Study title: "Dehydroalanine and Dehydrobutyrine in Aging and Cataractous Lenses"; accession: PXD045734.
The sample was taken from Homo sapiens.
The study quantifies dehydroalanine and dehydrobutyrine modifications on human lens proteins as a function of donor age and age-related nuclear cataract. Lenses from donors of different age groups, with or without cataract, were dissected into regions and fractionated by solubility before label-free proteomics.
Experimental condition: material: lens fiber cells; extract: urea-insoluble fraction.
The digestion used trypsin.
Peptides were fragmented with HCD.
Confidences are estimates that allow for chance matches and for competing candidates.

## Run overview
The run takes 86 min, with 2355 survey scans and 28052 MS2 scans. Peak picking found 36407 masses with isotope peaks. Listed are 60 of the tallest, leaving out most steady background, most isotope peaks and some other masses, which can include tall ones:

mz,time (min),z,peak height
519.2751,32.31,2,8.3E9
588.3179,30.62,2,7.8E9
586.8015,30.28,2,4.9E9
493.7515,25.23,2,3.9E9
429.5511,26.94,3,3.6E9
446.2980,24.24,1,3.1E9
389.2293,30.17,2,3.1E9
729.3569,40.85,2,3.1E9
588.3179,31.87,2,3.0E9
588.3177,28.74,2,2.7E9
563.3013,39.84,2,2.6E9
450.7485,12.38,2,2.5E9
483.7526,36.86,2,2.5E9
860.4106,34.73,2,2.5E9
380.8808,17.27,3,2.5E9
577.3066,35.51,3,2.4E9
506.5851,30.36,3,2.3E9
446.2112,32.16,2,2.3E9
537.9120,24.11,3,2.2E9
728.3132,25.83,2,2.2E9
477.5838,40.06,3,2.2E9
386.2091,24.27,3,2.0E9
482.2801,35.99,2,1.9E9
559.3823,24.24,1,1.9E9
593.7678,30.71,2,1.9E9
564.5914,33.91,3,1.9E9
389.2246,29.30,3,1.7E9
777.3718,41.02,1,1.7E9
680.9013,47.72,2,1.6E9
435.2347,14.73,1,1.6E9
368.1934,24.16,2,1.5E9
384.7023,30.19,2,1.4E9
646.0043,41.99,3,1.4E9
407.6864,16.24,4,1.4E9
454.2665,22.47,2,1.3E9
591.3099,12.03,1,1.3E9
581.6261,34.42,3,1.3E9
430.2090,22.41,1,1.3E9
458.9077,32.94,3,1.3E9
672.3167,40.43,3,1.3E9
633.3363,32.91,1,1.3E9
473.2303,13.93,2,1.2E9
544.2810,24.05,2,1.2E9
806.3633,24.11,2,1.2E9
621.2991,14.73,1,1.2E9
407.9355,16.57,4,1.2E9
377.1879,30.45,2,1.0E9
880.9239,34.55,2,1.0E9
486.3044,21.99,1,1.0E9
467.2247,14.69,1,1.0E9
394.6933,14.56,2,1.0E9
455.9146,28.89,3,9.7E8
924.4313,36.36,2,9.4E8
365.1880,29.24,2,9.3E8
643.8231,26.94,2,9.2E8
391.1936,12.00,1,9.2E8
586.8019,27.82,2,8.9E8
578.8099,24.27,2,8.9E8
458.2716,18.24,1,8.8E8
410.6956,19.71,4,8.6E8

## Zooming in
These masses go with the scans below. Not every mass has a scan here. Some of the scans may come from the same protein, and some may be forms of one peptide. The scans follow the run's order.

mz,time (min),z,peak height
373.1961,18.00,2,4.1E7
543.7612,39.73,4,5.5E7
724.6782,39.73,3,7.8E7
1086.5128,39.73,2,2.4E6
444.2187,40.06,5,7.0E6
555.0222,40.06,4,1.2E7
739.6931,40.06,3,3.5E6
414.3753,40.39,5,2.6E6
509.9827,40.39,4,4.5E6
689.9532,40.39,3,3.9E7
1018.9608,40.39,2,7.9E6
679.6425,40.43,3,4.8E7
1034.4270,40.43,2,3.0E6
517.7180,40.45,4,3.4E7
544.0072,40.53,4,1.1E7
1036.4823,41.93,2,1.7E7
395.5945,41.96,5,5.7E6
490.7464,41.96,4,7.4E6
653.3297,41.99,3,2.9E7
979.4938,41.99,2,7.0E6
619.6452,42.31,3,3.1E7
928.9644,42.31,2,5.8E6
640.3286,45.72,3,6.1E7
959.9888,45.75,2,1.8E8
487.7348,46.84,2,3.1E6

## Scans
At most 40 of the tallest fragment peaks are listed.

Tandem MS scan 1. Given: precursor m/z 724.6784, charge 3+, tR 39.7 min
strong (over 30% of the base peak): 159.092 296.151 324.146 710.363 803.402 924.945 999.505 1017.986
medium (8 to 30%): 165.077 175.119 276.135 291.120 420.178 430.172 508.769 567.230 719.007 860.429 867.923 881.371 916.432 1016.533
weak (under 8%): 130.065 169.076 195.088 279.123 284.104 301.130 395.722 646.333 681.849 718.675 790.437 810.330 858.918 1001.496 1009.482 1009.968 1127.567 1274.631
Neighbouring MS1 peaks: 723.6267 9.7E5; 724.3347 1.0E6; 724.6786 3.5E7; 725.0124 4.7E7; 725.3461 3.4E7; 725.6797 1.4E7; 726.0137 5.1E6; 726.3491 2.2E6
Top hit: HWNEWGAFQPQ[Deamidated]MQSLRR, 95%
Fragment ions: 175.12 (y1) | 790.44 (y6) | 395.72 (y6²⁺) | 1016.53 (y8) | 508.77 (y8²⁺) | 646.33 (y10²⁺) | 681.85 (y11²⁺) | 710.36 (y12²⁺) | 803.40 (y13²⁺) | 867.92 (y14²⁺) | 924.95 (y15²⁺) | 1017.99 (y16²⁺) | 324.15 (b2) | 567.23 (b4) | 810.33 (b6) | 881.37 (b7) | 999.51 (y8-NH3) | 1127.57 (y9-NH3) | 1274.63 (y10-NH3) | 858.92 (y14-H2O²⁺) | 916.43 (y15-NH3²⁺) | 420.18 (b3-H2O) | 296.15 (a2) | 718.68 (precursor-H2O³⁺) | 719.01 (precursor-NH3³⁺) | 276.14 (internal FQ) | 301.13 (internal WN) | 430.17 (internal WNE) | 159.09 (Imm-W)

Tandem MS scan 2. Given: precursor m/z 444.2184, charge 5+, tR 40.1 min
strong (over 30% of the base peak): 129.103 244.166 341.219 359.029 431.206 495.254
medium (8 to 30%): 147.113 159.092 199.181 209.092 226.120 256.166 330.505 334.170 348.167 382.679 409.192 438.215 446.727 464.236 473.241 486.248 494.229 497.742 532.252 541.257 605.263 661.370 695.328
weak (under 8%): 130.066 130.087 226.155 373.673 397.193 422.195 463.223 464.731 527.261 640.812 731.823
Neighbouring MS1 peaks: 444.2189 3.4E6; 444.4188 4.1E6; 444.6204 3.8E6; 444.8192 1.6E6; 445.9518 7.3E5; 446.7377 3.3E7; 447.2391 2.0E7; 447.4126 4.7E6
Top hit: DKQWHLEGSFPVLATEPPK plus a calcium ion in place of two protons (+37.947 Da), site not determined, 90%
Fragment ions: 147.11 (y1) | 244.17 (y2) | 341.22 (y3) | 397.19 (y7²⁺) | 446.73 (y8²⁺) | 495.25 (y9²⁺) | 640.81 (y12²⁺) | 695.33 (b5) | 348.17 (b5²⁺) | 497.74 (b8²⁺) | 541.26 (b9²⁺) | 129.10 (y1-H2O) | 130.09 (y1-NH3) | 226.16 (y2-H2O) | 438.22 (y8-NH3²⁺) | 486.25 (y9-H2O²⁺) | 226.12 (b2-H2O) | 532.25 (b9-H2O²⁺) | 159.09 (Imm-W)

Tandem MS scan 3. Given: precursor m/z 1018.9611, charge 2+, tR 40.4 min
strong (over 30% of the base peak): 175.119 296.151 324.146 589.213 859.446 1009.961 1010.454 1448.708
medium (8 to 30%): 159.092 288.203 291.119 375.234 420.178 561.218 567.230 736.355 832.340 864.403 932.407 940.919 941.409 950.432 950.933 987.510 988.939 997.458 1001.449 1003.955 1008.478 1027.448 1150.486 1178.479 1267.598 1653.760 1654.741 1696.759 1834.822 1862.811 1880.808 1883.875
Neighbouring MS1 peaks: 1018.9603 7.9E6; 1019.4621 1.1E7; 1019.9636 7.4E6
Against scan 1, this peptide measures about 135.11 Da lighter. Shared peaks include that scan's b2 and y1. Moved by the same mass, divided by the ion's charge: scan 1's y16²⁺ to 950.43 (y15²⁺ here).
Top hit: HWNEWGAFQPQMQSLR + a sodium ion in place of a proton (+21.982 Da) (site open), 90%
Fragment ions: 175.12 (y1) | 288.20 (y2) | 375.23 (y3) | 859.45 (y7) | 987.51 (y8) | 1448.71 (y12) | 950.43 (y15²⁺) | 324.15 (b2) | 589.21 (b4) | 1178.48 (b9) | 1862.81 (b15) | 1696.76 (y14-NH3) | 420.18 (b3-H2O) | 296.15 (a2) | 561.22 (a4) | 1150.49 (a9) | 1834.82 (a15) | 1009.96 (precursor-H2O²⁺) | 1010.45 (precursor-NH3²⁺) | 159.09 (Imm-W) | 950.93 (y15²⁺ isotope)

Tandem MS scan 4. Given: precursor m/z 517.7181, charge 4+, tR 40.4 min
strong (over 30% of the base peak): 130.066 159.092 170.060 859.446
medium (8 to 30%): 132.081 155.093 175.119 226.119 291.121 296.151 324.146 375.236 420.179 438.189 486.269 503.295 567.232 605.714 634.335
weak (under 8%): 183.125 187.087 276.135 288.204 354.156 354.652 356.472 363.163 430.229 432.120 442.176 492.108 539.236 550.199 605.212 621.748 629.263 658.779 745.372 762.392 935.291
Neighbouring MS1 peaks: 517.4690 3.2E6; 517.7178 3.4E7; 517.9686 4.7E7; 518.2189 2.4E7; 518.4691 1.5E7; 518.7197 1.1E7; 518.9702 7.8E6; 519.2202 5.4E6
Against scan 3, this peptide measures about 30.94 Da heavier. Shared peaks include that scan's b2, y1, y2, y3 and y7.
Top hit: HWNEWGAFQPQMQSLR + an iron(III) ion in place of three protons (+52.911 Da) (site open), 90%
Fragment ions: 175.12 (y1) | 288.20 (y2) | 375.24 (y3) | 503.30 (y4) | 634.34 (y5) | 762.39 (y6) | 859.45 (y7) | 430.23 (y7²⁺) | 324.15 (b2) | 438.19 (b3) | 605.21 (b9²⁺) | 486.27 (y4-NH3) | 745.37 (y6-NH3) | 420.18 (b3-H2O) | 296.15 (a2) | 226.12 (internal QP) | 276.14 (internal FQ) | 159.09 (Imm-W) | 605.71 (b9²⁺ isotope)

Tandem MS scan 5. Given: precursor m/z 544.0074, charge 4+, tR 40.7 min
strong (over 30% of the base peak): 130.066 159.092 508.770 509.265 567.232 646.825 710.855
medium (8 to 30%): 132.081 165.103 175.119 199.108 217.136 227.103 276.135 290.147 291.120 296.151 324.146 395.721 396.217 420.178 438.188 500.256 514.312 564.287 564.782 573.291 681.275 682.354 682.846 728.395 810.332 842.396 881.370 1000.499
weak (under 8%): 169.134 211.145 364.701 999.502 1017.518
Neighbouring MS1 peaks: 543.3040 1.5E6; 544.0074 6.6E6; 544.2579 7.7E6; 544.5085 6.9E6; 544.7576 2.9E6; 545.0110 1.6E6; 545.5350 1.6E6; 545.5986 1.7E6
Compared with scan 1, this peptide measures about 0.99 Da heavier. The peaks in common include scan 1's b2, b4, b6, b7 and y1. Moved by the same mass, divided by the ion's charge: scan 1's y6²⁺ to 396.22, y8 to 1017.52, y8²⁺ to 509.27, y10²⁺ to 646.83, y12²⁺ to 710.86.
Top hit: HWNEWGAFQPQ[Deamidated]MQ[Deamidated]SLRR, 65%; alternatively HWNEWGAFQ[Deamidated]PQ[Deamidated]MQSLRR, 25%; alternatively HWNEWGAFQ[Deamidated]PQMQ[Deamidated]SLRR, 5%
These differ only in where the modification sits.
Fragment ions for the leading candidate: 175.12 (y1) | 396.22 (y6²⁺) | 1017.52 (y8) | 509.27 (y8²⁺) | 573.29 (y9²⁺) | 646.83 (y10²⁺) | 710.86 (y12²⁺) | 324.15 (b2) | 438.19 (b3) | 567.23 (b4) | 810.33 (b6) | 881.37 (b7) | 514.31 (y4-NH3) | 999.50 (y8-H2O) | 1000.50 (y8-NH3) | 500.26 (y8-H2O²⁺) | 564.29 (y9-H2O²⁺) | 564.78 (y9-NH3²⁺) | 420.18 (b3-H2O) | 296.15 (a2) | 199.11 (internal PQ[Deamidated]-CO) | 227.10 (internal PQ[Deamidated]) | 276.14 (internal FQ) | 159.09 (Imm-W)

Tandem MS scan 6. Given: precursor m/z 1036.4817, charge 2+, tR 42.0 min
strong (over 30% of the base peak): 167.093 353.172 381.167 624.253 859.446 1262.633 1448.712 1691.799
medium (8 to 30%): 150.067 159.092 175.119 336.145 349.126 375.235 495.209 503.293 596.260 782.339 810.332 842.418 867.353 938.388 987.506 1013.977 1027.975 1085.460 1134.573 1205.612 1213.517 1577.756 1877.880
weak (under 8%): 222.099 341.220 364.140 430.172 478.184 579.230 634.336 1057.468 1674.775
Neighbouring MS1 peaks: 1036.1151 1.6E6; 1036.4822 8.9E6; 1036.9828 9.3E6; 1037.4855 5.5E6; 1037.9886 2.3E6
Top hit: H[Carbamidomethyl]WNEWGAFQPQMQSLR, 50%; alternatively [Carbamidomethyl]-HWNEWGAFQPQMQSLR, 40%
These differ only in where the modification sits.
Fragment ions for the leading candidate: 175.12 (y1) | 375.24 (y3) | 503.29 (y4) | 634.34 (y5) | 859.45 (y7) | 987.51 (y8) | 1134.57 (y9) | 1205.61 (y10) | 1262.63 (y11) | 1448.71 (y12) | 1577.76 (y13) | 1691.80 (y14) | 1877.88 (y15) | 381.17 (b2) | 495.21 (b3) | 624.25 (b4) | 810.33 (b5) | 867.35 (b6) | 938.39 (b7) | 1085.46 (b8) | 1213.52 (b9) | 842.42 (y7-NH3) | 1674.78 (y14-NH3) | 478.18 (b3-NH3) | 167.09 (a1) | 353.17 (a2) | 596.26 (a4) | 782.34 (a5) | 1057.47 (a8) | 1027.98 (precursor-NH3²⁺) | 430.17 (internal WNE) | 159.09 (Imm-W)

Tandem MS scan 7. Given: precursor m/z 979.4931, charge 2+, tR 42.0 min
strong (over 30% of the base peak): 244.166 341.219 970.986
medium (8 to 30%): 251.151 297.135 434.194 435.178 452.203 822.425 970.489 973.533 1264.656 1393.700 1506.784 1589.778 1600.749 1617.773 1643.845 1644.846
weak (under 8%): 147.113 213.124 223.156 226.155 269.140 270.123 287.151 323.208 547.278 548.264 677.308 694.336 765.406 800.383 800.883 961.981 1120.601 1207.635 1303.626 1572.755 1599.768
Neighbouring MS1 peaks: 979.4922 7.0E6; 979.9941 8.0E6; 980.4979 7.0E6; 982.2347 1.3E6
Compared with scan 2, this peptide measures about 259.08 Da lighter. The peaks in common include scan 2's y1, y2 and y3.
Top hit: QWHLEGSFPVLATEPPK + a sodium ion in place of a proton (+21.982 Da) (site open), 90%
Fragment ions: 147.11 (y1) | 244.17 (y2) | 341.22 (y3) | 973.53 (y9) | 1120.60 (y10) | 1207.64 (y11) | 1264.66 (y12) | 1393.70 (y13) | 1506.78 (y14) | 1643.85 (y15) | 822.43 (y15²⁺) | 452.20 (b3) | 694.34 (b5) | 1617.77 (b14) | 226.16 (y2-H2O) | 323.21 (y3-H2O) | 297.14 (b2-H2O) | 434.19 (b3-H2O) | 435.18 (b3-NH3) | 547.28 (b4-H2O) | 548.26 (b4-NH3) | 677.31 (b5-NH3) | 1599.77 (b14-H2O) | 1600.75 (b14-NH3) | 800.38 (b14-H2O²⁺) | 800.88 (b14-NH3²⁺) | 287.15 (a2) | 1589.78 (a14) | 970.49 (precursor-H2O²⁺) | 970.99 (precursor-NH3²⁺) | 223.16 (internal HL-CO) | 251.15 (internal HL) | 1644.85 (y15 isotope)

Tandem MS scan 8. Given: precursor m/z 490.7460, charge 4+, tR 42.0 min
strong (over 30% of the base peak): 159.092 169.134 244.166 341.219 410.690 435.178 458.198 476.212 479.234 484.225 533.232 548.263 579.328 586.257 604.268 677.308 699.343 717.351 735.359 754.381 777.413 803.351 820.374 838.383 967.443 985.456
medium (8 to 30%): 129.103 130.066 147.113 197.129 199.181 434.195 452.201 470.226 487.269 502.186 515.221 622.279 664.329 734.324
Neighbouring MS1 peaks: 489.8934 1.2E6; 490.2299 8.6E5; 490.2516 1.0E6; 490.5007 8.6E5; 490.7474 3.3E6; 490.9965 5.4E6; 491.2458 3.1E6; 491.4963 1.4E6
Top hit: QWHLEGSFPVLATEPPK plus an aluminium ion in place of three protons (+23.958 Da), site not determined, 40%
Fragment ions: 147.11 (y1) | 244.17 (y2) | 341.22 (y3) | 452.20 (b3) | 838.38 (b7) | 985.46 (b8) | 129.10 (y1-H2O) | 476.21 (y4-H2O) | 434.20 (b3-H2O) | 435.18 (b3-NH3) | 548.26 (b4-NH3) | 677.31 (b5-NH3) | 734.32 (b6-NH3) | 820.37 (b7-H2O) | 410.69 (b7-H2O²⁺) | 967.44 (b8-H2O) | 484.23 (b8-H2O²⁺) | 169.13 (internal PV-CO) | 197.13 (internal PV) | 159.09 (Imm-W)

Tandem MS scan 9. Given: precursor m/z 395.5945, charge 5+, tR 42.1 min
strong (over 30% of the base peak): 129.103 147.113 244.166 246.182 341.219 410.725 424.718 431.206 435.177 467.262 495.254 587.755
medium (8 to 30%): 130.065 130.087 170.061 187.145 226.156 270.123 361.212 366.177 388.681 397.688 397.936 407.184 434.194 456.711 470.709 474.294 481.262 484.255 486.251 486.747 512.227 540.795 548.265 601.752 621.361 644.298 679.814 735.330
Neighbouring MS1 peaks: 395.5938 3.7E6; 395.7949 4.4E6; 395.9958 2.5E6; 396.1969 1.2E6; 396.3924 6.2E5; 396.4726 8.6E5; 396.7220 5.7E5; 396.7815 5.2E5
Top hit: QWHLEGSFPVLATEPPK + a calcium ion in place of two protons (+37.947 Da) (site open), 40%
Fragment ions: 147.11 (y1) | 244.17 (y2) | 341.22 (y3) | 495.25 (y9²⁺) | 129.10 (y1-H2O) | 130.09 (y1-NH3) | 226.16 (y2-H2O) | 388.68 (y7-NH3²⁺) | 486.25 (y9-H2O²⁺) | 486.75 (y9-NH3²⁺) | 434.19 (b3-H2O) | 435.18 (b3-NH3) | 548.27 (b4-NH3)

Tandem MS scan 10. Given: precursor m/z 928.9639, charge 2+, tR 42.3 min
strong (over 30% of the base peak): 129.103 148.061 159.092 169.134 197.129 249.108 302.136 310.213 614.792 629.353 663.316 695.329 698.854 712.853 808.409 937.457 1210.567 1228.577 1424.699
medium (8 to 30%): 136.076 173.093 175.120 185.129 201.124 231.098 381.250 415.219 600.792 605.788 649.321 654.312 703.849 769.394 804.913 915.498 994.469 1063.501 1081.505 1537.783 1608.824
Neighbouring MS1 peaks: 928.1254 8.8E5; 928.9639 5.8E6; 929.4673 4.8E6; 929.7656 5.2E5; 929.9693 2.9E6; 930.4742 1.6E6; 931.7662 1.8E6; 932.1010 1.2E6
Top hit: DKQWHLEGSFPVLATE, 98%
Fragment ions: 148.06 (y1) | 249.11 (y2) | 629.35 (y6) | 695.33 (b5) | 808.41 (b6) | 937.46 (b7) | 994.47 (b8) | 1081.51 (b9) | 1228.58 (b10) | 614.79 (b10²⁺) | 663.32 (b11²⁺) | 1424.70 (b12) | 712.85 (b12²⁺) | 1537.78 (b13) | 769.39 (b13²⁺) | 1608.82 (b14) | 804.91 (b14²⁺) | 231.10 (y2-H2O) | 302.14 (y3-H2O) | 415.22 (y4-H2O) | 1063.50 (b9-H2O) | 1210.57 (b10-H2O) | 605.79 (b10-H2O²⁺) | 654.31 (b11-H2O²⁺) | 703.85 (b12-H2O²⁺) | 169.13 (internal PV-CO) | 173.09 (internal AT) | 185.13 (internal LA) | 197.13 (internal PV) | 310.21 (internal PVL) | 381.25 (internal PVLA) | 159.09 (Imm-W)

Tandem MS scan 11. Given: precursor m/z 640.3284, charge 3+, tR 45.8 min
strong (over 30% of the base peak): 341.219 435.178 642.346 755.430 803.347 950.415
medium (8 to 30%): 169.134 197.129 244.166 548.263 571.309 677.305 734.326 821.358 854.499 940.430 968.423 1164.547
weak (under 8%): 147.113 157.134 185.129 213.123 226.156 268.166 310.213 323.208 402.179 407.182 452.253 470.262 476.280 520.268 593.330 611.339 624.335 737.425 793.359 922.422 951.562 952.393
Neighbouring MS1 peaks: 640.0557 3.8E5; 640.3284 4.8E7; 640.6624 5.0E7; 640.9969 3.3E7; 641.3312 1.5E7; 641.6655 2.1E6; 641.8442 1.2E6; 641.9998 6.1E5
Against scan 7, this peptide measures about 39.01 Da lighter. Shared peaks include scan 7's y1, y2 and y3.
Top hit: [Gln->pyro-Glu]-QWHLEGSFPVLATEPPK, 99%
Fragment ions: 147.11 (y1) | 244.17 (y2) | 341.22 (y3) | 470.26 (y4) | 571.31 (y5) | 642.35 (y6) | 755.43 (y7) | 854.50 (y8) | 476.28 (y9²⁺) | 593.33 (y11²⁺) | 435.18 (b3) | 548.26 (b4) | 677.31 (b5) | 734.33 (b6) | 821.36 (b7) | 968.42 (b8) | 1164.55 (b10) | 226.16 (y2-H2O) | 323.21 (y3-H2O) | 452.25 (y4-H2O) | 624.34 (y6-H2O) | 737.43 (y7-H2O) | 803.35 (b7-H2O) | 402.18 (b7-H2O²⁺) | 950.42 (b8-H2O) | 407.18 (a3) | 520.27 (a4) | 793.36 (a7) | 940.43 (a8) | 157.13 (internal LA-CO) | 169.13 (internal PV-CO) | 185.13 (internal LA) | 197.13 (internal PV) | 310.21 (internal PVL) | 611.34 (internal PVLATE)

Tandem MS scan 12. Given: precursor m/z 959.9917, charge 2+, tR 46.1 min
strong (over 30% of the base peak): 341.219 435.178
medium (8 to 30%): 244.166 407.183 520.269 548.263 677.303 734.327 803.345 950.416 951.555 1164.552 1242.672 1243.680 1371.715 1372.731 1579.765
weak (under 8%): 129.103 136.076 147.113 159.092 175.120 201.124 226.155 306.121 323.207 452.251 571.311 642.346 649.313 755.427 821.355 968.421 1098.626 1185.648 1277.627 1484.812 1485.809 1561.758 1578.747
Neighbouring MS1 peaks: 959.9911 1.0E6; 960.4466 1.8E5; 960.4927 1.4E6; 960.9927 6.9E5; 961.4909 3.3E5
The same neutral mass as scan 11, at another charge and at about the same time. Shared peaks include that scan's b8, b10, y1, y2, y3, y5, y6 and y7.
Top hit: [Gln->pyro-Glu]-QWHLEGSFPVLATEPPK, 99%
Fragment ions: 147.11 (y1) | 244.17 (y2) | 341.22 (y3) | 571.31 (y5) | 642.35 (y6) | 755.43 (y7) | 951.56 (y9) | 1098.63 (y10) | 1185.65 (y11) | 1242.67 (y12) | 1371.72 (y13) | 1484.81 (y14) | 435.18 (b3) | 548.26 (b4) | 677.30 (b5) | 734.33 (b6) | 821.36 (b7) | 968.42 (b8) | 1164.55 (b10) | 1277.63 (b11) | 1578.75 (b14) | 129.10 (y1-H2O) | 226.16 (y2-H2O) | 323.21 (y3-H2O) | 452.25 (y4-H2O) | 803.35 (b7-H2O) | 950.42 (b8-H2O) | 1561.76 (b14-NH3) | 407.18 (a3) | 520.27 (a4) | 649.31 (a5) | 159.09 (Imm-W) | 1243.68 (y12 isotope) | 1485.81 (y14 isotope)

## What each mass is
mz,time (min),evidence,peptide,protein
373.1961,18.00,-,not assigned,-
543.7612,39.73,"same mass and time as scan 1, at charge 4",HWNEWGAFQPQ[Deamidated]MQSLRR,CRYBB1
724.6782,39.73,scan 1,HWNEWGAFQPQ[Deamidated]MQSLRR,CRYBB1
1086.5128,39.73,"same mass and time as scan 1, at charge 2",HWNEWGAFQPQ[Deamidated]MQSLRR,CRYBB1
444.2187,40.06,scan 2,DKQWHLEGSFPVLATEPPK with a calcium ion in place of two protons (+37.947 Da); the site is not settled,CRYBB1
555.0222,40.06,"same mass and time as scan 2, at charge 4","DKQWHLEGSFPVLATEPPK, carrying a calcium ion in place of two protons (+37.947 Da) at an undetermined site",CRYBB1
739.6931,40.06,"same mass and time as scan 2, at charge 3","DKQWHLEGSFPVLATEPPK plus a calcium ion in place of two protons (+37.947 Da), site not determined",CRYBB1
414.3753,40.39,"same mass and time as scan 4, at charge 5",HWNEWGAFQPQMQSLR + an iron(III) ion in place of three protons (+52.911 Da) (site open),CRYBB1
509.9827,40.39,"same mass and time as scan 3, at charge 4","HWNEWGAFQPQMQSLR and a sodium ion in place of a proton (+21.982 Da), position not fixed by the fragments",CRYBB1
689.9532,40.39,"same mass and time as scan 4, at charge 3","HWNEWGAFQPQMQSLR, carrying an iron(III) ion in place of three protons (+52.911 Da) at an undetermined site",CRYBB1
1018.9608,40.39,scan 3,HWNEWGAFQPQMQSLR with a sodium ion in place of a proton (+21.982 Da) (unlocalised),CRYBB1
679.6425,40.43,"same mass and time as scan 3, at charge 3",HWNEWGAFQPQMQSLR + a sodium ion in place of a proton (+21.982 Da) (site open),CRYBB1
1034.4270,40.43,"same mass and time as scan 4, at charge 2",HWNEWGAFQPQMQSLR with an iron(III) ion in place of three protons (+52.911 Da) (unlocalised),CRYBB1
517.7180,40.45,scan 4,"HWNEWGAFQPQMQSLR plus an iron(III) ion in place of three protons (+52.911 Da), site not determined",CRYBB1
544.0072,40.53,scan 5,HWNEWGAFQPQ[Deamidated]MQ[Deamidated]SLRR (site uncertain),CRYBB1
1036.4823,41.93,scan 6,H[Carbamidomethyl]WNEWGAFQPQMQSLR (site uncertain),CRYBB1
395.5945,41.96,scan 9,QWHLEGSFPVLATEPPK with a calcium ion in place of two protons (+37.947 Da) (unlocalised) (only a guess),"CRYBB1, if the peptide is right"
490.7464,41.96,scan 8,"QWHLEGSFPVLATEPPK plus an aluminium ion in place of three protons (+23.958 Da), site not determined (only a guess)","CRYBB1, if the peptide is right"
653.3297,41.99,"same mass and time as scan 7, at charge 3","QWHLEGSFPVLATEPPK, carrying a sodium ion in place of a proton (+21.982 Da) at an undetermined site",CRYBB1
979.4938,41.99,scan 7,"QWHLEGSFPVLATEPPK, carrying a sodium ion in place of a proton (+21.982 Da) at an undetermined site",CRYBB1
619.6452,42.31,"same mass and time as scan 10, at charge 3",DKQWHLEGSFPVLATE,CRYBB1
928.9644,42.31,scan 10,DKQWHLEGSFPVLATE,CRYBB1
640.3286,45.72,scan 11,[Gln->pyro-Glu]-QWHLEGSFPVLATEPPK,CRYBB1
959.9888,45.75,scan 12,[Gln->pyro-Glu]-QWHLEGSFPVLATEPPK,CRYBB1
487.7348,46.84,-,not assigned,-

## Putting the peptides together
- Scans 1, 2, 3, 4, 5, 6, 7, 10, 11 and 12: 5 peptides of Beta-crystallin B1 (CRYBB1, P53674). These scans cover residues 215-231 and 234-252 of its 252 residues. Scans 8 and 9 may belong here too.